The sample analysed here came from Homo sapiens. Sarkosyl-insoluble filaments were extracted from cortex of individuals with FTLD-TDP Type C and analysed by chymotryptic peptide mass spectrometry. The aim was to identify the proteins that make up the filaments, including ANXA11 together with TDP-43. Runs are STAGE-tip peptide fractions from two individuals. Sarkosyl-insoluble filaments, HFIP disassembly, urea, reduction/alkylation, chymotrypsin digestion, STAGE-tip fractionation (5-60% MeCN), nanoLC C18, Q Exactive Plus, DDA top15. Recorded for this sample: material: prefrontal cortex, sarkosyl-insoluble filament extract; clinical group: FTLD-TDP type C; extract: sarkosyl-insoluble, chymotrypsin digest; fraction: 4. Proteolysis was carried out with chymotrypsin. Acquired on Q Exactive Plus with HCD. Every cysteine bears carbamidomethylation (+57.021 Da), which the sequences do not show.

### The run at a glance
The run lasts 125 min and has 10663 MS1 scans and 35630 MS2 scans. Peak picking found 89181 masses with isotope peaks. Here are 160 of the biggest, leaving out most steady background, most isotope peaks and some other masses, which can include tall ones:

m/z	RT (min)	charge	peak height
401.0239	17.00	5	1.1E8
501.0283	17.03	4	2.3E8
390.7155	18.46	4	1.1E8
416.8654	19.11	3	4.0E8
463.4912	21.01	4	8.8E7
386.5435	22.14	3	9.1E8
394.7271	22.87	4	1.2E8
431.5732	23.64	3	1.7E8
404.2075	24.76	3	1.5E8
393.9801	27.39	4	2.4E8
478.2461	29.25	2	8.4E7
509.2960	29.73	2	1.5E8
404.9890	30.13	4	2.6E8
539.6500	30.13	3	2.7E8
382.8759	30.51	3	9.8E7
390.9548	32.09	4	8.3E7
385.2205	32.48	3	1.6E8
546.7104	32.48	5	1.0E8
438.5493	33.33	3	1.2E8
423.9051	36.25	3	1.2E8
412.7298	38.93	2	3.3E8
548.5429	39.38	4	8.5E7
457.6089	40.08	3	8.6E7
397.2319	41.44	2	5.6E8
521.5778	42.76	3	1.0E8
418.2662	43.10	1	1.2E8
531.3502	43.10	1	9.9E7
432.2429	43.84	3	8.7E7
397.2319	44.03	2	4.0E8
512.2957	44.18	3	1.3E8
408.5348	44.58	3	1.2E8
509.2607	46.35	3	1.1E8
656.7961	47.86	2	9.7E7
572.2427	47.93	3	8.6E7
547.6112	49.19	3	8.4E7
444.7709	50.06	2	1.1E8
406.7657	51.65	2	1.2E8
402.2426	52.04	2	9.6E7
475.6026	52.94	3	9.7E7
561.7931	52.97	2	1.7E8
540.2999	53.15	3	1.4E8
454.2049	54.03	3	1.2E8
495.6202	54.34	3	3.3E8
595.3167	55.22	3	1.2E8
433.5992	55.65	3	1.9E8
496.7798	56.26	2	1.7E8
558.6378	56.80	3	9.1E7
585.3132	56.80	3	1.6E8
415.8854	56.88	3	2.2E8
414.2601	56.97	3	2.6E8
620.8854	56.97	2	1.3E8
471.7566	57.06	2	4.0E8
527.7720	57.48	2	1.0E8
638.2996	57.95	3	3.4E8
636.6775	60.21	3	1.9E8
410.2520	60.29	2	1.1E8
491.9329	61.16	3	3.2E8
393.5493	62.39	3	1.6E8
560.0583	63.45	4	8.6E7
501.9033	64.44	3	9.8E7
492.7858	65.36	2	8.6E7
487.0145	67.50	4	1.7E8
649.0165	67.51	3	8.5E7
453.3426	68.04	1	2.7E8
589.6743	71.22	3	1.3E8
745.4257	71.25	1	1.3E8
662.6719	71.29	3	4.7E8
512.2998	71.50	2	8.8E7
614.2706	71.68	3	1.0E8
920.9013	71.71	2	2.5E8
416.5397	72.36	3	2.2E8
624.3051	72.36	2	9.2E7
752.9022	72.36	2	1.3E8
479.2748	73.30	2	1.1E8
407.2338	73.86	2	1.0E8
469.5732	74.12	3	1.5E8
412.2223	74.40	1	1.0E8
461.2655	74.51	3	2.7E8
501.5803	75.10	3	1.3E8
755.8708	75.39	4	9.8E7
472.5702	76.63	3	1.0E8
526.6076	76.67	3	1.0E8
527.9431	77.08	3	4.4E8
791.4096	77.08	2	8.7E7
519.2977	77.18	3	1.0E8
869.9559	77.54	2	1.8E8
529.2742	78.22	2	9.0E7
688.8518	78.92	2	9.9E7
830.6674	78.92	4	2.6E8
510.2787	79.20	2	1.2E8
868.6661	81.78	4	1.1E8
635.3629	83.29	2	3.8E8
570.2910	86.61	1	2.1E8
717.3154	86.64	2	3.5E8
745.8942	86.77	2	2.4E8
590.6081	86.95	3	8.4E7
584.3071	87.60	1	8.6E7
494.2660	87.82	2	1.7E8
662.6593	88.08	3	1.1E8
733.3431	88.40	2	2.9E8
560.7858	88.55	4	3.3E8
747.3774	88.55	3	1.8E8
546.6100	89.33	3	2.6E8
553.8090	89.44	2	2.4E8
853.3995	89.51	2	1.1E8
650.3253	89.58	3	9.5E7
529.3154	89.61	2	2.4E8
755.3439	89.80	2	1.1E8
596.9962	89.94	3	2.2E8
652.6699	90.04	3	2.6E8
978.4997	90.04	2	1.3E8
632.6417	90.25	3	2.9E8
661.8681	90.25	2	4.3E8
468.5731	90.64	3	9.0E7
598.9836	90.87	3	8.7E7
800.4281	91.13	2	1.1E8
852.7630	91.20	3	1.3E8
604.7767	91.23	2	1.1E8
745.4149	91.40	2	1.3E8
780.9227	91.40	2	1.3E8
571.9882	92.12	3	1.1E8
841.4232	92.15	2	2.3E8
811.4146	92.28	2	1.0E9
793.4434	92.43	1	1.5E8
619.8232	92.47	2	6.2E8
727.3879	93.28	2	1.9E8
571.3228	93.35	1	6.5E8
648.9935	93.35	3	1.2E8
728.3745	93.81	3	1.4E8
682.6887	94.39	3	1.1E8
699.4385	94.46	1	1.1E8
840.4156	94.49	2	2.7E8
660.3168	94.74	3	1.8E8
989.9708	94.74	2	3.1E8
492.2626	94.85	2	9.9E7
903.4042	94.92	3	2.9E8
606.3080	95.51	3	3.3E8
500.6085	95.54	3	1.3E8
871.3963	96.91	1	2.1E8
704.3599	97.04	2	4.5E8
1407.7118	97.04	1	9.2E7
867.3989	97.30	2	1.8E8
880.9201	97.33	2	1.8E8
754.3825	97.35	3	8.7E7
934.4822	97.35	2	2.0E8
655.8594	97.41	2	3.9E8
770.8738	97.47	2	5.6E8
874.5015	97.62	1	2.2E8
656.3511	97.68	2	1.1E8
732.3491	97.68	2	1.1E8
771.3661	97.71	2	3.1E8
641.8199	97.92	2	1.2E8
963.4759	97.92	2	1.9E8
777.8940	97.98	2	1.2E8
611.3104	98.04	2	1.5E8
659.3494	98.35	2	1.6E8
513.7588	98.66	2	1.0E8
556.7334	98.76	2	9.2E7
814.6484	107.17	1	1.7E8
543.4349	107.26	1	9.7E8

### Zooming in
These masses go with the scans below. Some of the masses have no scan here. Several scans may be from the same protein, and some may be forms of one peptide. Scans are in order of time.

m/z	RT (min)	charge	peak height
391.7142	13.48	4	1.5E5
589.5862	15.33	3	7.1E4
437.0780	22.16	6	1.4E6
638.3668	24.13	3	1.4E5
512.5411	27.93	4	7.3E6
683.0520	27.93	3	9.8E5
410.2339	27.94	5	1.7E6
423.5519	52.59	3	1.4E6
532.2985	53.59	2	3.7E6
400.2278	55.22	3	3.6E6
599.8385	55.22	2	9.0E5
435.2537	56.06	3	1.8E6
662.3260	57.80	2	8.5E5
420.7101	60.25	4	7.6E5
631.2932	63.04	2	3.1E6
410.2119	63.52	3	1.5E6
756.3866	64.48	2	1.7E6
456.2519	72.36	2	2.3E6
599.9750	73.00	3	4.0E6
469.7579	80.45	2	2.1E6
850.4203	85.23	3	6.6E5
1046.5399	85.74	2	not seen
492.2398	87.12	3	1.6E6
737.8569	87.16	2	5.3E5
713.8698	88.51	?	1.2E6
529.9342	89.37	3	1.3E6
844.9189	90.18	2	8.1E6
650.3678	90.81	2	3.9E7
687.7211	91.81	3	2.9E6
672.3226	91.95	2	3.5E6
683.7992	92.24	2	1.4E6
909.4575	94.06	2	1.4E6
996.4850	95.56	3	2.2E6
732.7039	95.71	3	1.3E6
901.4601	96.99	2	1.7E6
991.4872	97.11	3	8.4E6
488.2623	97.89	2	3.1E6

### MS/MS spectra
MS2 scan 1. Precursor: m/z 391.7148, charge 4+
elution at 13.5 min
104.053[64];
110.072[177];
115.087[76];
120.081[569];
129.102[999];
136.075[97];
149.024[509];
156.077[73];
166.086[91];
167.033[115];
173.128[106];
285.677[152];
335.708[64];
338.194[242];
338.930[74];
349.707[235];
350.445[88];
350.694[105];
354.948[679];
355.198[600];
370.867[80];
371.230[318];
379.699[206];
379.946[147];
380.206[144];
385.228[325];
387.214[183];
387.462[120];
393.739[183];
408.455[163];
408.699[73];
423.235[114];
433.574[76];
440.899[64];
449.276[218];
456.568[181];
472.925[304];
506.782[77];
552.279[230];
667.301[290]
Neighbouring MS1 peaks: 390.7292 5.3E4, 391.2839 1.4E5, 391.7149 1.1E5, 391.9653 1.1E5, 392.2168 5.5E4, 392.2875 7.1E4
Ions assigned: 166.086 = y1+; 423.235 = y3+; 552.279 = y4+; 667.301 = y5+; 440.899 = y11+++; 285.677 = b5++; 349.707 = b6++; 385.228 = b7++; 449.276 = b8++; 506.782 = b9++; 338.194 = b9+++; 387.214 = parent-H2O++++; 387.462 = parent-NH3++++; 120.081 = imm(F)
Match: SRAVRQAKDERTF - near certain, 99%
Protein: Myosin-10 (MYH10, P35580)

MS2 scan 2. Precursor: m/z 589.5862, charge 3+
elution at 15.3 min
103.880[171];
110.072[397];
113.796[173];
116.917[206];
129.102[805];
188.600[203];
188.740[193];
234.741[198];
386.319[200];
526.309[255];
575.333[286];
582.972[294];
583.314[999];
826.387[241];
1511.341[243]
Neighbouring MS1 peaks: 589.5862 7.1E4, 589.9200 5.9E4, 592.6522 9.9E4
Ions assigned: no assignments
Match: unknown

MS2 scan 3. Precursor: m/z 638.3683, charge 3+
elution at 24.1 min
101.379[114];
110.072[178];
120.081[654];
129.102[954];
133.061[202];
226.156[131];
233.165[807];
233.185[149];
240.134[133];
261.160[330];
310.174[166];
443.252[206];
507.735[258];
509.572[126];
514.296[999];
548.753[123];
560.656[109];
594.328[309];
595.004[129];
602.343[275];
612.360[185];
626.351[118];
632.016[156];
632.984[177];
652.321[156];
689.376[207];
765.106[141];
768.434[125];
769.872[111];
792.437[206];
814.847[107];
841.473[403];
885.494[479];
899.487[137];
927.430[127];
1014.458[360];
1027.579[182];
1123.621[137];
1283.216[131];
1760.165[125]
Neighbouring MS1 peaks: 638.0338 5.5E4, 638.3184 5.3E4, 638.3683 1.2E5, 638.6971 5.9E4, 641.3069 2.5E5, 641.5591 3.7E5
Ions assigned: 602.343 = y6+; 689.376 = y7+; 885.494 = y9+; 443.252 = y9++; 899.487 = b8+; 1027.579 = b9+; 514.296 = b9++; 612.360 = b11++; 768.434 = b14++; 120.081 = b2-NH3++; 632.016 = parent-H2O+++
Match: VREVKASEKPVSPKSGTL isolated at M+1 - very likely, 90%
Protein: Rho guanine nucleotide exchange factor 7 (ARHGEF7, Q14155)

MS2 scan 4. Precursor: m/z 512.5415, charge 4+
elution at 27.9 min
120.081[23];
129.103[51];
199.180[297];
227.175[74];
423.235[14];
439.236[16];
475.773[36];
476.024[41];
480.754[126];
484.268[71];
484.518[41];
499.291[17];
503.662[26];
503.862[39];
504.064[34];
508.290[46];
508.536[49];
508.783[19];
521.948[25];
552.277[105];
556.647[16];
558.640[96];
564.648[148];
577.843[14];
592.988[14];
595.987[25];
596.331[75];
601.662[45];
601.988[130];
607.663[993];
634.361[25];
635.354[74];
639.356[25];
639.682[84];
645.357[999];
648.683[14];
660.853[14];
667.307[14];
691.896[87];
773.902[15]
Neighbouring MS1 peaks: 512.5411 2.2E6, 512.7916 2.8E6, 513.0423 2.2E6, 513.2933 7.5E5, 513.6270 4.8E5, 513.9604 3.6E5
Compared with scan 1, this peptide measures about 483.31 Da heavier. Shared peaks include that scan's y3+, y4+ and y5+. Moved by the same mass, divided by the ion's charge: that scan's b9+++ to 499.291 (b13+++ here).
Ions assigned: 423.235 = y3+; 552.277 = y4+; 667.307 = y5+; 660.853 = y11++; 521.948 = y13+++; 564.648 = y14+++; 607.663 = y15+++; 645.357 = y16+++; 484.268 = y16++++; 227.175 = b2+; 499.291 = b13+++; 773.902 = y13-NH3++; 199.180 = a2+; 120.081 = imm(F); 484.518 = y16++++ iso1
Match: LLEKSRAVRQAKDERTF - near certain, 99%
Protein: Myosin-10 (MYH10, P35580)

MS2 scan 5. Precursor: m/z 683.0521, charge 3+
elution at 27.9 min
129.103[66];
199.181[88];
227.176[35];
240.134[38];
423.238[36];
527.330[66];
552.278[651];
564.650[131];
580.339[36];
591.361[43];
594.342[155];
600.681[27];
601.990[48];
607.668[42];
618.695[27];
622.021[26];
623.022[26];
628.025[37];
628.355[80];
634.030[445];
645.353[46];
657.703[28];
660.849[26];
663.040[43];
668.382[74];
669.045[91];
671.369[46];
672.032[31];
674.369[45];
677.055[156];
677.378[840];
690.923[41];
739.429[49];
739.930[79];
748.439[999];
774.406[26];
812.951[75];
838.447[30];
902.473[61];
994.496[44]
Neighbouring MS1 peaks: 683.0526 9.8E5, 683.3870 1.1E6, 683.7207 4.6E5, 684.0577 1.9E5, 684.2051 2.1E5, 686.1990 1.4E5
The same neutral mass as scan 4, at another charge and at about the same time. Shared peaks include that scan's b2+, y3+, y4+, y11++, y14+++ and y16+++.
Ions assigned: 423.238 = y3+; 552.278 = y4+; 994.496 = y8+; 660.849 = y11++; 564.650 = y14+++; 645.353 = y16+++; 227.176 = b2+; 527.330 = b9++; 591.361 = b10++; 690.923 = b12++; 748.439 = b13++; 812.951 = b14++; 902.473 = y15-NH3++; 739.429 = b13-H2O++; 739.930 = b13-NH3++; 199.181 = a2+; 677.055 = parent-H2O+++; 677.378 = parent-NH3+++
Match: LLEKSRAVRQAKDERTF - very likely, 90%
Protein: Myosin-10 (MYH10, P35580)

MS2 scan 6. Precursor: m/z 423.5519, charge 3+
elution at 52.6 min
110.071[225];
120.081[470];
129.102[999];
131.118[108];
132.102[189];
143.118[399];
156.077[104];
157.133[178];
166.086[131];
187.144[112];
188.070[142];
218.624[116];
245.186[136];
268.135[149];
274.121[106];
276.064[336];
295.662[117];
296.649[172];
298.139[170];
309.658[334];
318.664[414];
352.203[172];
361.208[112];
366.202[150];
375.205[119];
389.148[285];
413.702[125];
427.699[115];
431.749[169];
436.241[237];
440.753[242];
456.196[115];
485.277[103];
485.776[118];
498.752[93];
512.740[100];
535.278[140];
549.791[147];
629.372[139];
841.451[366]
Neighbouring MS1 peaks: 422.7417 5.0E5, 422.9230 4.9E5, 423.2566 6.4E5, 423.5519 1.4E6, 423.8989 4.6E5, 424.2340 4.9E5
Ions assigned: no assignments
Match: unidentified

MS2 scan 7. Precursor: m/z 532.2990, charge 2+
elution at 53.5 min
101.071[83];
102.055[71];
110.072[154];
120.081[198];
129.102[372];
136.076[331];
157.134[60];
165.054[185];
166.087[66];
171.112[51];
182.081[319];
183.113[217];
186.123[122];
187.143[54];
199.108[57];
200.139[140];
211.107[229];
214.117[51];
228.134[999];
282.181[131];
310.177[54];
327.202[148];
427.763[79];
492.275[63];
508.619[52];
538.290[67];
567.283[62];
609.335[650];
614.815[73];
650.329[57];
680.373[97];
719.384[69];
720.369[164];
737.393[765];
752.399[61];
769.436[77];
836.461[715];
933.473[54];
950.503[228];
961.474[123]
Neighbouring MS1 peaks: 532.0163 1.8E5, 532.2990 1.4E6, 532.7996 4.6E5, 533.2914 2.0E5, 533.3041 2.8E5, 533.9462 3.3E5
Ions assigned: 182.081 = y1+; 609.335 = y5+; 737.393 = y6+; 836.461 = y7+; 950.503 = y8+; 228.134 = b2+; 327.202 = b3+; 769.436 = b7+; 719.384 = y6-H2O+; 720.369 = y6-NH3+; 933.473 = y8-NH3+; 211.107 = b2-NH3+; 310.177 = b3-NH3+; 752.399 = b7-NH3+; 200.139 = a2+; 186.123 = internal NV-CO; 214.117 = internal NV; 101.071 = imm(Q); 136.076 = imm(Y)
Match: LNVQGRTLY - near certain, 99%
Protein: Iron-sulfur cluster assembly factor IBA57, mitochondrial (IBA57, Q5T440)

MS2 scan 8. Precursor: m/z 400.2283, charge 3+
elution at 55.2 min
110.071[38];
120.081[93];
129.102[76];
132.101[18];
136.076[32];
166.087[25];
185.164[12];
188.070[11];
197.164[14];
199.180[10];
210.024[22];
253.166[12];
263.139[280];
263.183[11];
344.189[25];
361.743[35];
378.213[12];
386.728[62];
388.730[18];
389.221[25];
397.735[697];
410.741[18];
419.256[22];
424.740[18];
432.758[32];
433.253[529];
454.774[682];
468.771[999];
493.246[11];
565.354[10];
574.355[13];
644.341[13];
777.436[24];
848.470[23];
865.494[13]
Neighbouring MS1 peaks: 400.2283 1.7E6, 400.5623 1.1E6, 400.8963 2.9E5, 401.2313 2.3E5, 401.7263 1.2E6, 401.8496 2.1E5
Ions assigned: 166.087 = y1+; 263.139 = y2+; 263.183 = b4++; 397.735 = b7++; 865.494 = b8+; 433.253 = b8++; 468.771 = b9++; 253.166 = b2-NH3+; 565.354 = b5-NH3+; 777.436 = b7-NH3+; 388.730 = b7-H2O++; 389.221 = b7-NH3++; 848.470 = b8-NH3+; 424.740 = b8-NH3++; 120.081 = imm(F)
Match: LRVRGPDAAPF - very likely, 95%
Protein: Iron-sulfur cluster assembly factor IBA57, mitochondrial (IBA57, Q5T440)

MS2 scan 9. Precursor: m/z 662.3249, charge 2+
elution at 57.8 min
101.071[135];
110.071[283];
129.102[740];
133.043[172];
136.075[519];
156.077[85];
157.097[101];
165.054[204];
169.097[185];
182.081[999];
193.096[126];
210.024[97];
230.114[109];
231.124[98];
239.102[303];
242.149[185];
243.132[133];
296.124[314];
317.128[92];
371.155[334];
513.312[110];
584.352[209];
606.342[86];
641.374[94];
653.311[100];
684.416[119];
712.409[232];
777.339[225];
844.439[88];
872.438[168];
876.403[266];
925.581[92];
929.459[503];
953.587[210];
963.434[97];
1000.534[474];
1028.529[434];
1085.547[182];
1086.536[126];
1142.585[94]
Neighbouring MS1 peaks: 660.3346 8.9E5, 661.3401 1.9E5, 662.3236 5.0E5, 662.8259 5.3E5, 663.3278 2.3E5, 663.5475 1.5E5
Ions assigned: 182.081 = y1+; 239.102 = y2+; 296.124 = y3+; 513.312 = b5+; 584.352 = b6+; 641.374 = b7+; 712.409 = b8+; 872.438 = b9+; 929.459 = b10+; 1028.529 = b11+; 1085.547 = b12+; 684.416 = a8+; 844.439 = a9+; 1000.534 = a11+; 129.102 = internal GV-CO; 157.097 = internal GV; 242.149 = internal LAG; 317.128 = internal CGV; 133.043 = imm(C(cam)); 136.075 = imm(Y)
Match: GRVSLAGACGVGGY - near certain, 99%
Protein: Keratin, type II cytoskeletal 5 (KRT5, P13647) (or a close relative), a common contaminant

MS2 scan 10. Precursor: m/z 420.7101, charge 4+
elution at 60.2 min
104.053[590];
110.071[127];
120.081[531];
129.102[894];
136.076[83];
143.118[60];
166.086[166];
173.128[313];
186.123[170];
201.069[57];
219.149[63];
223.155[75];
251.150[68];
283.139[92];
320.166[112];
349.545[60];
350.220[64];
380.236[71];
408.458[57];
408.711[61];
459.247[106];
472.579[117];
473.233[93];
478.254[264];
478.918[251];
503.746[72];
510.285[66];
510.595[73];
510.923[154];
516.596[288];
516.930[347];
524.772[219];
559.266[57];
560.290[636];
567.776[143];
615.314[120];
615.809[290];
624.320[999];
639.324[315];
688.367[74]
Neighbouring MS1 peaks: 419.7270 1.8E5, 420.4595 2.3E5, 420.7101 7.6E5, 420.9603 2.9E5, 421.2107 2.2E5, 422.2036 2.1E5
Ions assigned: 380.236 = y6++; 524.772 = y8++; 560.290 = y9++; 624.320 = y10++; 688.367 = y11++; 459.247 = y11+++; 478.254 = y12+++; 516.596 = y13+++; 615.314 = y10-H2O++; 615.809 = y10-NH3++; 186.123 = internal GK; 104.053 = imm(M); 516.930 = y13+++ iso1
Match: MDGKQACERMIRAL isolated at M+1 - near certain, 99%
Protein: Myosin-10 (MYH10, P35580)

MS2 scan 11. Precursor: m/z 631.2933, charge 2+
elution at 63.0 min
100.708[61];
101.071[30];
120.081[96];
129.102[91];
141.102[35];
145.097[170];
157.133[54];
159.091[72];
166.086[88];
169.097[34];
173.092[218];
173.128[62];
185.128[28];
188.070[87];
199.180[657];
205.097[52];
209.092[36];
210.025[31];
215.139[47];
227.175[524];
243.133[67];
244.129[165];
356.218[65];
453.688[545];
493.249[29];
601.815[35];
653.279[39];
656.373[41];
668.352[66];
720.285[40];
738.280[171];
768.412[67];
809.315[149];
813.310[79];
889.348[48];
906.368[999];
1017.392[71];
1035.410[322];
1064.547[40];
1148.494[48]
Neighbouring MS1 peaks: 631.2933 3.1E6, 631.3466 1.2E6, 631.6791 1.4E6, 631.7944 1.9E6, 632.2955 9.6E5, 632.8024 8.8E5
Ions assigned: 205.097 = y1+; 738.280 = y5+; 809.315 = y6+; 906.368 = y7+; 453.688 = y7++; 1035.410 = y8+; 1148.494 = y9+; 227.175 = b2+; 356.218 = b3+; 889.348 = y7-NH3+; 1017.392 = y8-H2O+; 199.180 = a2+; 141.102 = internal PA-CO; 169.097 = internal PA; 215.139 = internal LE-CO; 243.133 = internal LE; 159.091 = imm(W)
Match: ILEPAGRCCW - near certain, 99%
Protein: Acyl-coenzyme A thioesterase 1 (ACOT1, Q86TX2) (or a close relative)

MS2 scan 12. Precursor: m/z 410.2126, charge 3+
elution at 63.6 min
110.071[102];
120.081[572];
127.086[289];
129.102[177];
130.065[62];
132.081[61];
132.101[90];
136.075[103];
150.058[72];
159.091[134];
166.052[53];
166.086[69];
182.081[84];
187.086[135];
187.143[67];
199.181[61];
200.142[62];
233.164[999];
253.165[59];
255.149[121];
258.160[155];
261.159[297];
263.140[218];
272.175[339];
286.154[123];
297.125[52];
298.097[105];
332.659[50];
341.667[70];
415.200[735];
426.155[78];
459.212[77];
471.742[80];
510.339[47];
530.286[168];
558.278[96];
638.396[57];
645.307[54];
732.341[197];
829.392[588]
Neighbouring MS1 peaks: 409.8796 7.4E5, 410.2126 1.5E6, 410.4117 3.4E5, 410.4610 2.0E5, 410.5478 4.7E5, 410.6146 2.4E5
Ions assigned: 166.086 = y1+; 645.307 = y5+; 732.341 = y6+; 829.392 = y7+; 415.200 = y7++; 471.742 = y8++; 286.154 = b2+; 258.160 = a2+; 110.071 = imm(H); 120.081 = imm(F); 159.091 = imm(W)
Match: VWIPSERHGF isolated at M+1 - near certain, 99%
Protein: Myosin-10 (MYH10, P35580)

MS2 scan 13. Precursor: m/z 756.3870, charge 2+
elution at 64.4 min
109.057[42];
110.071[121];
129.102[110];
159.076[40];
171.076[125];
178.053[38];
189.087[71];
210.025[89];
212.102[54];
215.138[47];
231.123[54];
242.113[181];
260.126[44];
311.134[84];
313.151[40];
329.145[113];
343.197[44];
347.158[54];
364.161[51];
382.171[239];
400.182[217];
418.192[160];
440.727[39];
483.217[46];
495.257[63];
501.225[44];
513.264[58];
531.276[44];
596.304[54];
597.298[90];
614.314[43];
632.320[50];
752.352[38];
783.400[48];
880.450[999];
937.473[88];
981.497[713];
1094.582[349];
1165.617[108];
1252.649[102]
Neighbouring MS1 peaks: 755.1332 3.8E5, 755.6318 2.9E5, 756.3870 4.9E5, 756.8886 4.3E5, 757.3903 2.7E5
Ions assigned: 597.298 = y5+; 783.400 = y7+; 880.450 = y8+; 440.727 = y8++; 981.497 = y9+; 1094.582 = y10+; 1165.617 = y11+; 1252.649 = y12+; 189.087 = b2+; 260.126 = b3+; 347.158 = b4+; 418.192 = b5+; 531.276 = b6+; 632.320 = b7+; 171.076 = b2-H2O+; 242.113 = b3-H2O+; 329.145 = b4-H2O+; 400.182 = b5-H2O+; 513.264 = b6-H2O+; 614.314 = b7-H2O+; 159.076 = internal AS; 215.138 = internal IT; 343.197 = internal ASAI
Match: STASAITPSVSRTSF - near certain, 99%
Protein: Keratin, type II cytoskeletal 5 (KRT5, P13647) (or a close relative), a common contaminant

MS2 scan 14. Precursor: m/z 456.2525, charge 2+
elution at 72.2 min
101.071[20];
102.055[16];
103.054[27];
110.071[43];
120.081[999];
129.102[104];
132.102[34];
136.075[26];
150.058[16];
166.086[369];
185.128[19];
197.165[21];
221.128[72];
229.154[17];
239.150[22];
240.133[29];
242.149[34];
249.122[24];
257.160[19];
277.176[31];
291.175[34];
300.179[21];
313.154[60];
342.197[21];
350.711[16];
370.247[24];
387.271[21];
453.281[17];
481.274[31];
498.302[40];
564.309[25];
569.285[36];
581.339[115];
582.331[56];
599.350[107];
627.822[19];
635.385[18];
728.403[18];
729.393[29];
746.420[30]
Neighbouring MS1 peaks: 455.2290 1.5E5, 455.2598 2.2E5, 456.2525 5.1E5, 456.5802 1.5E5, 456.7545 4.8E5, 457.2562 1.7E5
Ions assigned: 166.086 = y1+; 313.154 = y2+; 257.160 = b2+; 370.247 = b3+; 498.302 = b4+; 599.350 = b5+; 300.179 = b5++; 746.420 = b6+; 239.150 = b2-H2O+; 240.133 = b2-NH3+; 481.274 = b4-NH3+; 581.339 = b5-H2O+; 291.175 = b5-H2O++; 728.403 = b6-H2O+; 729.393 = b6-NH3+; 221.128 = internal TF-CO; 242.149 = internal QL; 249.122 = internal TF; 101.071 = imm(Q); 120.081 = imm(F)
Match: KQLQTFF - near certain, 99%
Protein: Acyl-coenzyme A thioesterase 1 (ACOT1, Q86TX2) (or a close relative)

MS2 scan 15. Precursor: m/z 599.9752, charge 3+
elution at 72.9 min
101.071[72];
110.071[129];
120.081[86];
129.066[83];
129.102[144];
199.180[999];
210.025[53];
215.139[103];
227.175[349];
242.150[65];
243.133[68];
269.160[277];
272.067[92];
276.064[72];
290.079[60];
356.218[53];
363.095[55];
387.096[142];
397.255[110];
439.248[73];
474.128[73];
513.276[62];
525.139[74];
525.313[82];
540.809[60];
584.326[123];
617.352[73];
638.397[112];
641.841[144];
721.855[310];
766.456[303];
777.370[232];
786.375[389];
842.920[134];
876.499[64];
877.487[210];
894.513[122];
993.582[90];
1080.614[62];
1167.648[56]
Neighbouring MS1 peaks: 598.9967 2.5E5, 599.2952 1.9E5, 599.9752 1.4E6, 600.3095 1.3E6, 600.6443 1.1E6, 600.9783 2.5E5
Ions assigned: 269.160 = y2+; 397.255 = y3+; 525.313 = y4+; 638.397 = y5+; 766.456 = y7+; 894.513 = y8+; 993.582 = y9+; 1080.614 = y10+; 540.809 = y10++; 1167.648 = y11+; 584.326 = y11++; 641.841 = y12++; 721.855 = y13++; 786.375 = y14++; 842.920 = y15++; 227.175 = b2+; 356.218 = b3+; 877.487 = y8-NH3+; 439.248 = y8-NH3++; 777.370 = y14-H2O++; 199.180 = a2+; 129.066 = internal GA; 215.139 = internal LE-CO; 242.150 = internal LQ; 243.133 = internal LE; 276.064 = internal CD; 290.079 = internal EC; 363.095 = internal CDS; 101.071 = imm(Q); 110.071 = imm(H)
Match: LLECDSSVQGALQKHL - near certain, 99%
Protein: Iron-sulfur cluster assembly factor IBA57, mitochondrial (IBA57, Q5T440)

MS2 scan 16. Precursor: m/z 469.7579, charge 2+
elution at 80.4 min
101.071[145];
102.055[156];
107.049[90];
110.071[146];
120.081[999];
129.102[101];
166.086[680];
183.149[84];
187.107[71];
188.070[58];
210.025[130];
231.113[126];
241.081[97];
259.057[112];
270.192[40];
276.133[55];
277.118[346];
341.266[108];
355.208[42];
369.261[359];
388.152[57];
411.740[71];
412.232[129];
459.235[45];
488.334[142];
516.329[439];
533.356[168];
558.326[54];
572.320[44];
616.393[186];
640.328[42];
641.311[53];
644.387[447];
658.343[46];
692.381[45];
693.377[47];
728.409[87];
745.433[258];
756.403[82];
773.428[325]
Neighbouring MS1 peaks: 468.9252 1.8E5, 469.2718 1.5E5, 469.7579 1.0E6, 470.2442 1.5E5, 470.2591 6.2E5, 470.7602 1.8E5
Ions assigned: 166.086 = y1+; 270.192 = b2+; 369.261 = b3+; 516.329 = b4+; 644.387 = b5+; 773.428 = b6+; 277.118 = y2-H2O+; 756.403 = b6-NH3+; 341.266 = a3+; 488.334 = a4+; 616.393 = a5+; 745.433 = a6+; 276.133 = internal FQ; 101.071 = imm(Q); 102.055 = imm(E); 120.081 = imm(F)
Match: RIVFQEF - near certain, 98%
Protein: Myosin-10 (MYH10, P35580) (or a close relative)

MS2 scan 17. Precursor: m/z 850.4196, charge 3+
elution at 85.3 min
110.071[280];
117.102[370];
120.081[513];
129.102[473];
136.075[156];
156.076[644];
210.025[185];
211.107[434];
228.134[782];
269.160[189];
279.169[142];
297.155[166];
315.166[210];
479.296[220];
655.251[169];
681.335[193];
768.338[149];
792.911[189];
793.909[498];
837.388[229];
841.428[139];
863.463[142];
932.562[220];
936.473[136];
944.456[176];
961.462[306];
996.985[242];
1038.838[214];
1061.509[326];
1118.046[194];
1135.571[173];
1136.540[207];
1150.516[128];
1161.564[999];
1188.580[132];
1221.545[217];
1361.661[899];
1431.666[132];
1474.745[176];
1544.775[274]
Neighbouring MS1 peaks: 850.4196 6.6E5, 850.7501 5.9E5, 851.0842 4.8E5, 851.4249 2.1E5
Ions assigned: 279.169 = y2+; 936.473 = y8+; 1135.571 = y10+; 1361.661 = y12+; 681.335 = y12++; 1474.745 = y13+; 996.985 = y17++; 1061.509 = y18++; 1118.046 = y19++; 1161.564 = y20++; 228.134 = b2+; 315.166 = b3+; 792.911 = y14-H2O++; 211.107 = b2-NH3+; 297.155 = b3-H2O+; 120.081 = imm(F)
Match: VQSLEECTKLPEAQQRVGGCFL - very likely, 90%
Protein: Rho guanine nucleotide exchange factor 7 (ARHGEF7, Q14155)

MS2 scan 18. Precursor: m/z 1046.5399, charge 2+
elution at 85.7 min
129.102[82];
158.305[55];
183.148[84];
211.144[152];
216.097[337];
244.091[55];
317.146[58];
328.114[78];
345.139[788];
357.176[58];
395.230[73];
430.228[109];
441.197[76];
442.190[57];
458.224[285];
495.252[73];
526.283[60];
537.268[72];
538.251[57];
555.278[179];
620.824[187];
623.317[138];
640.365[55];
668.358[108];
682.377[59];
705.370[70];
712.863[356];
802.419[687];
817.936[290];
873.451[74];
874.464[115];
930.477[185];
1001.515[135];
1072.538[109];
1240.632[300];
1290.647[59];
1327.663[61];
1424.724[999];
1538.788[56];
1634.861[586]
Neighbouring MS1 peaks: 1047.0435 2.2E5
Ions assigned: 537.268 = y5+; 705.370 = y7+; 802.419 = y8+; 873.451 = y9+; 930.477 = y10+; 1001.515 = y11+; 1072.538 = y12+; 1240.632 = y14+; 620.824 = y14++; 1327.663 = y15+; 1424.724 = y16+; 712.863 = y16++; 1634.861 = y18+; 817.936 = y18++; 874.464 = y19++; 216.097 = b2+; 345.139 = b3+; 458.224 = b4+; 555.278 = b5+; 668.358 = b6+; 1290.647 = b14+; 328.114 = b3-NH3+; 441.197 = b4-NH3+; 538.251 = b5-NH3+; 1538.788 = b17-NH3+; 317.146 = a3+; 430.228 = a4+; 640.365 = a6+; 183.148 = internal LP-CO; 211.144 = internal LP; 244.091 = internal NE; 357.176 = internal NEL; 395.230 = internal PLPS; 495.252 = internal PSPAAA
Match: TNELPLPSPAAAGAPPAARAGY - near certain, 99%
Protein: Iron-sulfur cluster assembly factor IBA57, mitochondrial (IBA57, Q5T440)

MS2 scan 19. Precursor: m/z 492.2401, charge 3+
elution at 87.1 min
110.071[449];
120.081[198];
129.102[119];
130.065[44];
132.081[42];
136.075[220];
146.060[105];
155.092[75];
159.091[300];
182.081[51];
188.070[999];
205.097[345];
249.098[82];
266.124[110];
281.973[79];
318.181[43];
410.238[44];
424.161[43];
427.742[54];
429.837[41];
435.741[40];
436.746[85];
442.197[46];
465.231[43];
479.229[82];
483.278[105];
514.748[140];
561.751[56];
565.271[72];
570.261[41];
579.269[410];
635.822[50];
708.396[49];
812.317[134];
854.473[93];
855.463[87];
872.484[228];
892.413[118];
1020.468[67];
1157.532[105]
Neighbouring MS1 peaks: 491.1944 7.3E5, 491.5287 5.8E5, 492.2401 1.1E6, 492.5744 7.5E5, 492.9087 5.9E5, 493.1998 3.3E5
Ions assigned: 205.097 = y1+; 318.181 = y2+; 266.124 = b2+; 479.229 = b8++; 514.748 = b9++; 1157.532 = b10+; 579.269 = b10++; 249.098 = b2-NH3+; 570.261 = b10-H2O++; 110.071 = imm(H); 120.081 = imm(F); 159.091 = imm(W)
Match: HQSSDRFVAELW - very likely, 90%
Protein: Myosin-10 (MYH10, P35580)

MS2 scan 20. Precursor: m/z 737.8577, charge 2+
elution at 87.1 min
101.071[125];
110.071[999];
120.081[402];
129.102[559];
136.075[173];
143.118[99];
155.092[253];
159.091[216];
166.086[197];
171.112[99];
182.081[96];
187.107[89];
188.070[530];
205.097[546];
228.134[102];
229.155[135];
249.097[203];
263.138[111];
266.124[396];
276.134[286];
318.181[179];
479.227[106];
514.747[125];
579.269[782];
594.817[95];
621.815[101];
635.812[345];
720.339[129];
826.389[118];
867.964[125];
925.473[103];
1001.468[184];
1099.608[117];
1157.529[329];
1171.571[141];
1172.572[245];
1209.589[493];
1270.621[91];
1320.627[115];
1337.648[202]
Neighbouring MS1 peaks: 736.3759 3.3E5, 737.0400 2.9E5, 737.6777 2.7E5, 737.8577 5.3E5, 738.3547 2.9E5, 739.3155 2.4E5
Same neutral mass as scan 19, in a different charge state and at about the same time. Recurring here: that scan's b2+, b8++, b9++, b10+, b10++, y1+ and y2+.
Ions assigned: 205.097 = y1+; 318.181 = y2+; 1209.589 = y10+; 1337.648 = y11+; 266.124 = b2+; 479.227 = b8++; 514.747 = b9++; 1157.529 = b10+; 579.269 = b10++; 1270.621 = b11+; 635.812 = b11++; 1320.627 = y11-NH3+; 249.097 = b2-NH3+; 143.118 = internal VA-CO; 171.112 = internal VA; 101.071 = imm(Q); 110.071 = imm(H); 120.081 = imm(F); 159.091 = imm(W)
Match: HQSSDRFVAELW - near certain, 99%
Protein: Myosin-10 (MYH10, P35580)

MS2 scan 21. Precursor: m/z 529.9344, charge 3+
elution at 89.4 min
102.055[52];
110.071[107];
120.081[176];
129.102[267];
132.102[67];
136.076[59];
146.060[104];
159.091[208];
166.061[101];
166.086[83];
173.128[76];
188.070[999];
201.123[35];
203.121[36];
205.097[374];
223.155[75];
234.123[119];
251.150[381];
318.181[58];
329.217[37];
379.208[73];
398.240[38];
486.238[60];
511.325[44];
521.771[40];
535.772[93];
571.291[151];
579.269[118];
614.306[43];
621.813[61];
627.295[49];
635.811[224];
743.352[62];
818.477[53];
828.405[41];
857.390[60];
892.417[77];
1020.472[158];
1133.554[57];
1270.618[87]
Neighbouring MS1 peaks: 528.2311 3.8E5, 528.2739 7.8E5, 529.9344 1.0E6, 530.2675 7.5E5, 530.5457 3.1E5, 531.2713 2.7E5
Relative to scan 20, the neutral mass is about 113.08 Da heavier. The peaks in common include scan 20's y1+ and y2+. Shifted by that mass, divided by the ion's charge: scan 20's b2+ to 379.208 (b3+ here), b8++ to 535.772 (b9++ here), b9++ to 571.291 (b10++ here), b10+ to 1270.618 (b11+ here), b10++ to 635.811 (b11++ here).
Ions assigned: 205.097 = y1+; 318.181 = y2+; 251.150 = b2+; 379.208 = b3+; 486.238 = b8++; 535.772 = b9++; 571.291 = b10++; 1270.618 = b11+; 635.811 = b11++; 627.295 = b11-NH3++; 223.155 = a2+; 102.055 = imm(E); 110.071 = imm(H); 120.081 = imm(F); 159.091 = imm(W)
Match: LHQSSDRFVAELW - near certain, 99%
Protein: Myosin-10 (MYH10, P35580)

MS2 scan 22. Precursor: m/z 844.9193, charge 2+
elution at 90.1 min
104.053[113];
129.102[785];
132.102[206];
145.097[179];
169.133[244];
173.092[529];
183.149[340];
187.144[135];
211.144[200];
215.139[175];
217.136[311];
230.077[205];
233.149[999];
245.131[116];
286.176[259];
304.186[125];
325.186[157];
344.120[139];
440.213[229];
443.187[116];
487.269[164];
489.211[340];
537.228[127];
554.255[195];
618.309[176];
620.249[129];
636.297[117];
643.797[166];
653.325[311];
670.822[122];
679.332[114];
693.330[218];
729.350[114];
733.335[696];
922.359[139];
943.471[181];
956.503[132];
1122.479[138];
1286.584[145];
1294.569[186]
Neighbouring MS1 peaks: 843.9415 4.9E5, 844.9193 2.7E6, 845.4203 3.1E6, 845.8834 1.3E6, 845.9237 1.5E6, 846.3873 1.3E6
Ions assigned: 132.102 = y1+; 233.149 = y2+; 304.186 = y3+; 956.503 = y9+; 245.131 = b2+; 487.269 = b4+; 618.309 = b5+; 733.335 = b6+; 943.471 = b8+; 1286.584 = b11+; 643.797 = b11++; 693.330 = b12++; 215.139 = y2-H2O+; 286.176 = y3-H2O+; 217.136 = a2+; 145.097 = internal AT-CO; 173.092 = internal AT; 183.149 = internal PL-CO; 211.144 = internal PL; 230.077 = internal ND; 325.186 = internal PLN; 344.120 = internal NDN; 440.213 = internal DPLN; 443.187 = internal NDNV; 489.211 = internal KNMD; 554.255 = internal PLNDN; 653.325 = internal PLNDNV; 104.053 = imm(M)
Match: LMKNMDPLNDNVATL - near certain, 99%
Protein: Myosin-10 (MYH10, P35580)

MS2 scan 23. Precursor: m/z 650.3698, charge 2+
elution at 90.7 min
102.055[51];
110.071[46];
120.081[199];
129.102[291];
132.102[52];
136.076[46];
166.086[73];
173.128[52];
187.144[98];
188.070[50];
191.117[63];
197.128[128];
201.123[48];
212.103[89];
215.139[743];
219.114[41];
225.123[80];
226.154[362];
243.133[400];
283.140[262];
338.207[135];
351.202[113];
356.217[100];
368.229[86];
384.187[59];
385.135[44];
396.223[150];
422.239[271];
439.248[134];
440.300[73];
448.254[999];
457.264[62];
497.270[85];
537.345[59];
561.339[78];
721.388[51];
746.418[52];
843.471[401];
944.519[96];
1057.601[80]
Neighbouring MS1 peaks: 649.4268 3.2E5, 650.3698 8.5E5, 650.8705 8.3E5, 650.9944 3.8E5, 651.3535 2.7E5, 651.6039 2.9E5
Ions assigned: 166.086 = y1+; 351.202 = y3+; 448.254 = y4+; 561.339 = y5+; 746.418 = y7+; 843.471 = y8+; 422.239 = y8++; 944.519 = y9+; 1057.601 = y10+; 243.133 = b2+; 356.217 = b3+; 457.264 = b4+; 225.123 = b2-H2O+; 338.207 = b3-H2O+; 721.388 = b7-H2O+; 102.055 = a1+; 215.139 = a2+; 212.103 = internal PN; 226.154 = internal PK; 283.140 = internal PNA; 384.187 = internal TPNA; 396.223 = internal PNAI; 120.081 = imm(F)
Match: EILTPNAIPKGF - near certain, 99%
Protein: Myosin-10 (MYH10, P35580) (or a close relative)

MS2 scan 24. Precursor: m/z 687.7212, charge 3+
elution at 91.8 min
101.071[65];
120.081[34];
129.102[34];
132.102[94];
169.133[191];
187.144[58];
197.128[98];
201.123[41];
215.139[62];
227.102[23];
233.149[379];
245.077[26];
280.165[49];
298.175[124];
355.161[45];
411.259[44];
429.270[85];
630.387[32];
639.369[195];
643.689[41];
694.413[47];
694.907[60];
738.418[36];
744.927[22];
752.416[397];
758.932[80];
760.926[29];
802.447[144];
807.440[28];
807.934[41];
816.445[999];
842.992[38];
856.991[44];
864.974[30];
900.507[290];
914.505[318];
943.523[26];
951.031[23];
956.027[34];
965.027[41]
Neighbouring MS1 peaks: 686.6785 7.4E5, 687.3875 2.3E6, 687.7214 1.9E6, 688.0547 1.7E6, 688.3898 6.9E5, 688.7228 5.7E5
Ions assigned: 132.102 = y1+; 233.149 = y2+; 429.270 = y4+; 245.077 = b2+; 639.369 = b12++; 752.416 = b14++; 816.445 = b15++; 864.974 = b16++; 914.505 = b17++; 965.027 = b18++; 215.139 = y2-H2O+; 411.259 = y4-H2O+; 807.440 = b15-H2O++; 807.934 = b15-NH3++; 956.027 = b18-H2O++; 169.133 = internal PV-CO; 197.128 = internal PV; 201.123 = internal VT; 227.102 = internal EP; 280.165 = internal PVT-H2O; 298.175 = internal PVT; 355.161 = internal PEQ; 101.071 = imm(Q)
Match: DEPVRIAVRGLAPEQPVTL isolated at M+1 - very likely, 90%
Protein: Acyl-coenzyme A thioesterase 1 (ACOT1, Q86TX2) (or a close relative)

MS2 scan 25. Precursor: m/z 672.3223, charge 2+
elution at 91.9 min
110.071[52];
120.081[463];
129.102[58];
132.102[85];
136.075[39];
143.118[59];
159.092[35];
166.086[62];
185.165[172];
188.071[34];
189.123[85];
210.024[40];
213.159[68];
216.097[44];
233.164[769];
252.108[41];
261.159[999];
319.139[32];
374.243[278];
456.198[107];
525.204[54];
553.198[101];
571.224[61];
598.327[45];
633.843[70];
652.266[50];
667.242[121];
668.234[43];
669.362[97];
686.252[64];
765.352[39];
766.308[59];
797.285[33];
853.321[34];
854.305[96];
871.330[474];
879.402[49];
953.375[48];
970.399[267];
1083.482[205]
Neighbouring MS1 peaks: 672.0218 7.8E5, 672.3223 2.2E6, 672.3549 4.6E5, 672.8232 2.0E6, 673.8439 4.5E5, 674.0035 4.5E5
Ions assigned: 319.139 = y2+; 456.198 = y3+; 571.224 = y4+; 686.252 = y5+; 871.330 = y7+; 970.399 = y8+; 1083.482 = y9+; 261.159 = b2+; 374.243 = b3+; 668.234 = y5-H2O+; 797.285 = y6-NH3+; 853.321 = y7-H2O+; 854.305 = y7-NH3+; 953.375 = y8-NH3+; 233.164 = a2+; 185.165 = internal LV-CO; 213.159 = internal LV; 252.108 = internal HN; 110.071 = imm(H); 120.081 = imm(F); 159.092 = imm(W)
Match: LFLVGQDDHNW - near certain, 99%
Protein: Acyl-coenzyme A thioesterase 1 (ACOT1, Q86TX2) (or a close relative)

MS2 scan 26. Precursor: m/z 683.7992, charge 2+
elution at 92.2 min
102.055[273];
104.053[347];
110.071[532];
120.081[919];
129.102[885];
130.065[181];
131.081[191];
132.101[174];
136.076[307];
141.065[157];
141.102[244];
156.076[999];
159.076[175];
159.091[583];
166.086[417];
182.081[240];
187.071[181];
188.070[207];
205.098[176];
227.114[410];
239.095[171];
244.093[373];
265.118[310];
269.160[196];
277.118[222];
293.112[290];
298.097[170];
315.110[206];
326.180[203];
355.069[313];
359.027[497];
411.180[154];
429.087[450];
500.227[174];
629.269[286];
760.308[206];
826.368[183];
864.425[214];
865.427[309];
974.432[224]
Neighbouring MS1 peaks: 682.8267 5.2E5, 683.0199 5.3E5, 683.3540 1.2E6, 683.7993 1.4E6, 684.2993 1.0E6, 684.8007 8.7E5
Ions assigned: 166.086 = y1+; 298.097 = b2+; 411.180 = b3+; 826.368 = b7+; 277.118 = y2-H2O+; 102.055 = imm(E); 104.053 = imm(M); 110.071 = imm(H); 120.081 = imm(F)
Match: CHLLGMNVM(+15.99)EF - toss-up, 60%; else CHLLGM(+15.99)NVMEF - long shot, 5%
Same sequence; the site is what is uncertain.
Protein: Myosin-10 (MYH10, P35580), if the peptide is right

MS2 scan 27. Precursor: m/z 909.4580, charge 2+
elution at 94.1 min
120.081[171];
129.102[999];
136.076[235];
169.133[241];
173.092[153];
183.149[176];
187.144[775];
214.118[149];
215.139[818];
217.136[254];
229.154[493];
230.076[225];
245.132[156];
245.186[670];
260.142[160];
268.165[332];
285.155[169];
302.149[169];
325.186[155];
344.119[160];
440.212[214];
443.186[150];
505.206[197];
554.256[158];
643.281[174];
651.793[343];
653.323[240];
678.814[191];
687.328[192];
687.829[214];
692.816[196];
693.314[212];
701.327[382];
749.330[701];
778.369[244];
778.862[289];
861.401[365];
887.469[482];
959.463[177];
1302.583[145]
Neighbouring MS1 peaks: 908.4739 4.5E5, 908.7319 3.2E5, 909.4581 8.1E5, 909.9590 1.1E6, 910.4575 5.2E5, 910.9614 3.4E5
Ions assigned: 245.186 = y2+; 245.132 = b2+; 749.330 = b6+; 959.463 = b8+; 1302.583 = b11+; 651.793 = b11++; 701.327 = b12++; 643.281 = b11-NH3++; 692.816 = b12-NH3++; 778.369 = b14-H2O++; 778.862 = b14-NH3++; 217.136 = a2+; 285.155 = internal NVA; 325.186 = internal PLN; 344.119 = internal NDN; 440.212 = internal DPLN; 443.186 = internal NDNV; 505.206 = internal KNM(+15.99)D; 554.256 = internal PLNDN; 653.323 = internal PLNDNV; 693.314 = b12-NH3++ iso1
Match: LMKNM(+15.99)DPLNDNVATLL - very likely, 85%
Protein: Myosin-10 (MYH10, P35580)

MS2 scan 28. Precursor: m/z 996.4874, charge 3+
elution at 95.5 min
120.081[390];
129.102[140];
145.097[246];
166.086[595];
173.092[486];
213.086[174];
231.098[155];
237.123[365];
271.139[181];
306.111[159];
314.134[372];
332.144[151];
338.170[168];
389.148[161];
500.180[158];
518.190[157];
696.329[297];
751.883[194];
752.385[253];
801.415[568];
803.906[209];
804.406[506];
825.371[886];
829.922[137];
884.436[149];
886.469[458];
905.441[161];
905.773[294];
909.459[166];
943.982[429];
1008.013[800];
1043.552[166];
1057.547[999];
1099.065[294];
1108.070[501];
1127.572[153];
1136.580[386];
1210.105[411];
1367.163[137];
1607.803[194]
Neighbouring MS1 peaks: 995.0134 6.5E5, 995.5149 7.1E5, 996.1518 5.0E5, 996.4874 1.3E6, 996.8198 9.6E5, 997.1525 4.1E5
Ions assigned: 166.086 = y1+; 237.123 = y2+; 338.170 = y3+; 696.329 = b7+; 825.371 = b8+; 751.883 = b14++; 801.415 = b15++; 829.922 = b16++; 886.469 = b17++; 943.982 = b18++; 1008.013 = b19++; 1057.547 = b20++; 1108.070 = b21++; 1136.580 = b22++; 1210.105 = b23++; 1099.065 = b21-H2O++; 1127.572 = b22-H2O++; 1367.163 = b26-NH3++; 145.097 = internal TA-CO; 173.092 = internal TA; 213.086 = internal TE-H2O; 231.098 = internal TE; 306.111 = internal TGM(+15.99); 314.134 = internal TET-H2O; 332.144 = internal TET; 120.081 = imm(F); 752.385 = b14++ iso1
Match: DSVSGLHEPPVDRIVGLDQVTGM(+15.99)TETAF isolated at M+1 - near certain, 99%
Protein: a variant or close relative of Myosin-10 (MYH10, P35580)

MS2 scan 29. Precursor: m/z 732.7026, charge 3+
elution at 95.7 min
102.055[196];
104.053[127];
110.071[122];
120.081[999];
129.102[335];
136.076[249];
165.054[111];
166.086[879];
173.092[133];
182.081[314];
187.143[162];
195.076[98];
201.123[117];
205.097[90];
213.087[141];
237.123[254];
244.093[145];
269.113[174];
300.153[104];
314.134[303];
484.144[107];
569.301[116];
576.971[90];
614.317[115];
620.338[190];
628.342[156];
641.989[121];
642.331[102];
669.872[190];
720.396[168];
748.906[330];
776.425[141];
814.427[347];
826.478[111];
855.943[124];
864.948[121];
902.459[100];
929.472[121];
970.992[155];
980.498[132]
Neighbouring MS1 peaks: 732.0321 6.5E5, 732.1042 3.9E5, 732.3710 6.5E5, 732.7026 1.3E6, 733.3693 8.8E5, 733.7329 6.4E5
Ions assigned: 166.086 = y1+; 237.123 = y2+; 826.478 = b7+; 620.338 = b11++; 669.872 = b12++; 720.396 = b13++; 748.906 = b14++; 814.427 = b15++; 864.948 = b16++; 929.472 = b17++; 855.943 = b16-H2O++; 970.992 = b18-H2O++; 173.092 = internal TA; 201.123 = internal VT; 244.093 = internal DQ; 102.055 = imm(E); 104.053 = imm(M); 120.081 = imm(F)
Match: KDVDRIVGLDQVTGMTETAF isolated at M+1 - near certain, 99%
Protein: Myosin-10 (MYH10, P35580)

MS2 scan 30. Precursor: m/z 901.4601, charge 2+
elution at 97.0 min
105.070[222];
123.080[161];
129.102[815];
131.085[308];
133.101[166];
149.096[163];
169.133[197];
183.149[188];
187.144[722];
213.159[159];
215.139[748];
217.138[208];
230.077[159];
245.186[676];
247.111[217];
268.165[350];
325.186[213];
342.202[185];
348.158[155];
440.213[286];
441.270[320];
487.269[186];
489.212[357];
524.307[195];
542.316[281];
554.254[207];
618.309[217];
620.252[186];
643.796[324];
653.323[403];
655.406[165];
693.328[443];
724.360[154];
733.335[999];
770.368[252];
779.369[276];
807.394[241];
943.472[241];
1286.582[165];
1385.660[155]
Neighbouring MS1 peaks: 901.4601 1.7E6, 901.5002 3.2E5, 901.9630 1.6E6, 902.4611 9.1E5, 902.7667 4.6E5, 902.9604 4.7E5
Against scan 27, this peptide measures about 16.00 Da lighter. The peaks in common include scan 27's y2+. Moved by the same mass, divided by the ion's charge: that scan's b6+ to 733.335, b8+ to 943.472, b11+ to 1286.582, b11++ to 643.796, b12++ to 693.328.
Ions assigned: 245.186 = y2+; 487.269 = b4+; 618.309 = b5+; 733.335 = b6+; 943.472 = b8+; 1286.582 = b11+; 643.796 = b11++; 1385.660 = b12+; 693.328 = b12++; 779.369 = b14++; 770.368 = b14-H2O++; 217.138 = a2+; 325.186 = internal PLN; 440.213 = internal DPLN; 489.212 = internal KNMD; 554.254 = internal PLNDN; 653.323 = internal PLNDNV
Match: LMKNMDPLNDNVATLL - very likely, 90%
Protein: Myosin-10 (MYH10, P35580)

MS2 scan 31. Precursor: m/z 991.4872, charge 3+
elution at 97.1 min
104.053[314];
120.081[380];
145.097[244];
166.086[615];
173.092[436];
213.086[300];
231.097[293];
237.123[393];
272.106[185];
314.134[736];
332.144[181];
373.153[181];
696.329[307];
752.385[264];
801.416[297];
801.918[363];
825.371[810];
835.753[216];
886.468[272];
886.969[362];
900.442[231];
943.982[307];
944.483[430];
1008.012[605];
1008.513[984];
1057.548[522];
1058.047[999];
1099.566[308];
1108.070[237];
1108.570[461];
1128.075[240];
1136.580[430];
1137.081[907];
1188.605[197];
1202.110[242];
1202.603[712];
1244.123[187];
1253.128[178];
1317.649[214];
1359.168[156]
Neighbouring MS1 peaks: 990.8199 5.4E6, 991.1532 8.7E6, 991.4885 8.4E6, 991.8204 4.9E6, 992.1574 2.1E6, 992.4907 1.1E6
Ions assigned: 166.086 = y1+; 237.123 = y2+; 696.329 = b7+; 825.371 = b8+; 801.416 = b15++; 886.468 = b17++; 943.982 = b18++; 1008.012 = b19++; 1057.548 = b20++; 1108.070 = b21++; 1136.580 = b22++; 1202.110 = b23++; 1099.566 = b21-NH3++; 1128.075 = b22-NH3++; 1359.168 = b26-NH3++; 145.097 = internal TA-CO; 173.092 = internal TA; 213.086 = internal TE-H2O; 231.097 = internal TE; 314.134 = internal TET-H2O; 332.144 = internal TET; 104.053 = imm(M); 120.081 = imm(F); 801.918 = b15++ iso1; 886.969 = b17++ iso1; 944.483 = b18++ iso1; 1008.513 = b19++ iso1; 1058.047 = b20++ iso1; 1108.570 = b21++ iso1; 1137.081 = b22++ iso1; 1202.603 = b23++ iso1
Match: DSVSGLHEPPVDRIVGLDQVTGMTETAF isolated at M+2 - very likely, 90%
Protein: a variant or close relative of Myosin-10 (MYH10, P35580)

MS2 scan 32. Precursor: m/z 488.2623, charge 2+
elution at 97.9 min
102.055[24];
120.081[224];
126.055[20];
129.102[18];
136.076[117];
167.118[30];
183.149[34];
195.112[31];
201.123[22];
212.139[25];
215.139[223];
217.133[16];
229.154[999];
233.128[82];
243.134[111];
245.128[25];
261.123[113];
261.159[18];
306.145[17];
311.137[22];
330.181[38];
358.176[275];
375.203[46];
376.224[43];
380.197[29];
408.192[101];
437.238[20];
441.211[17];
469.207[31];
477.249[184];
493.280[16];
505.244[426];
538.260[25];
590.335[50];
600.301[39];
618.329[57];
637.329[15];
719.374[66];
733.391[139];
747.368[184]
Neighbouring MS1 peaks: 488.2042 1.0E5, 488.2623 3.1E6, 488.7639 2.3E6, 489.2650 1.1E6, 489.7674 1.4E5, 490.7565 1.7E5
Ions assigned: 229.154 = y2+; 376.224 = y3+; 733.391 = y6+; 243.134 = b2+; 437.238 = b4+; 600.301 = b5+; 747.368 = b6+; 215.139 = a2+; 719.374 = a6+; 167.118 = internal PP-CO; 195.112 = internal PP; 217.133 = internal FP-CO; 233.128 = internal PY-CO; 245.128 = internal FP; 261.123 = internal PY; 311.137 = internal YF; 358.176 = internal PPY; 408.192 = internal PYF; 505.244 = internal PPYF; 102.055 = imm(E); 120.081 = imm(F); 136.076 = imm(Y)
Match: IEPPYFPL - very likely, 90%
Protein: Acyl-coenzyme A thioesterase 1 (ACOT1, Q86TX2) (or a close relative)

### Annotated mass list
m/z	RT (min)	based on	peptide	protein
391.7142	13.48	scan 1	SRAVRQAKDERTF	MYH10
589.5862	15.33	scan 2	unlabelled	-
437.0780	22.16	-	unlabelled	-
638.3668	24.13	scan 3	VREVKASEKPVSPKSGTL isolated at M+1	ARHGEF7
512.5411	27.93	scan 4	LLEKSRAVRQAKDERTF	MYH10
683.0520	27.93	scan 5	LLEKSRAVRQAKDERTF	MYH10
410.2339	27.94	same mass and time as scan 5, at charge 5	LLEKSRAVRQAKDERTF	MYH10
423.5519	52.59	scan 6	unlabelled	-
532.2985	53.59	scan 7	LNVQGRTLY	IBA57
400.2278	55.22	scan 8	LRVRGPDAAPF	IBA57
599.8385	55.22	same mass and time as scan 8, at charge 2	LRVRGPDAAPF	IBA57
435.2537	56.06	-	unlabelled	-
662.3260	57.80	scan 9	GRVSLAGACGVGGY	KRT5 (or a close relative), a contaminant
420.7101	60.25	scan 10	MDGKQACERMIRAL isolated at M+1	MYH10
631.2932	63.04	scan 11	ILEPAGRCCW	ACOT1 (or a close relative)
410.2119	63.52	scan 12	VWIPSERHGF isolated at M+1	MYH10
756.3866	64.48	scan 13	STASAITPSVSRTSF	KRT5 (or a close relative), a contaminant
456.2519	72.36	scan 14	KQLQTFF	ACOT1 (or a close relative)
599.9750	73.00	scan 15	LLECDSSVQGALQKHL	IBA57
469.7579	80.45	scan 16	RIVFQEF	MYH10 (or a close relative)
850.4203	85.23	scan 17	VQSLEECTKLPEAQQRVGGCFL	ARHGEF7
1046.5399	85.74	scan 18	TNELPLPSPAAAGAPPAARAGY	IBA57
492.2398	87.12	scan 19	HQSSDRFVAELW	MYH10
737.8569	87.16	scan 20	HQSSDRFVAELW	MYH10
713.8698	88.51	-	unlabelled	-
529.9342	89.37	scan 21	LHQSSDRFVAELW	MYH10
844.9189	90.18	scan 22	LMKNMDPLNDNVATL	MYH10
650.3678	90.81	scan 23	EILTPNAIPKGF	MYH10 (or a close relative)
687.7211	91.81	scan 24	DEPVRIAVRGLAPEQPVTL isolated at M+1	ACOT1 (or a close relative)
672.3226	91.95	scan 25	LFLVGQDDHNW	ACOT1 (or a close relative)
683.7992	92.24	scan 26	CHLLGMNVM(+15.99)EF (uncertain)	MYH10, if the peptide is right
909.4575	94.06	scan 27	LMKNM(+15.99)DPLNDNVATLL	MYH10
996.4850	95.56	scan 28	DSVSGLHEPPVDRIVGLDQVTGM(+15.99)TETAF isolated at M+1	a variant or close relative of MYH10
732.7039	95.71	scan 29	KDVDRIVGLDQVTGMTETAF isolated at M+1	MYH10
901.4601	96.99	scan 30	LMKNMDPLNDNVATLL	MYH10
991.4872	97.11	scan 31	DSVSGLHEPPVDRIVGLDQVTGMTETAF isolated at M+2	a variant or close relative of MYH10
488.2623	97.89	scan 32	IEPPYFPL	ACOT1 (or a close relative)

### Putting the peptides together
- Scans 1, 4, 5, 10, 12, 16, 19, 20, 21, 22, 23, 27, 28, 29, 30 and 31: 12 peptides of Myosin-10 (MYH10, P35580) or of its close relatives. Scan 26 may belong here too.
- Scans 3 and 17: 2 peptides of Rho guanine nucleotide exchange factor 7 (ARHGEF7, Q14155). These scans cover residues 238-255 and 330-351 of its 803 residues.
- Scans 7, 8, 15 and 18: 4 peptides of Iron-sulfur cluster assembly factor IBA57, mitochondrial (IBA57, Q5T440). These scans cover residues 59-69, 75-96, 100-108 and 125-140 of its 356 residues.
- Scans 9 and 13: 2 peptides of Keratin, type II cytoskeletal 5 (KRT5, P13647), a common contaminant. These scans cover residues 18-32 and 47-60 of its 590 residues.
- Scans 11, 14, 24, 25 and 32: 5 peptides of Acyl-coenzyme A thioesterase 1 (ACOT1, Q86TX2). These scans cover residues 6-34, 319-329, 362-369 and 400-406 of its 421 residues. Each could also come from a close relative.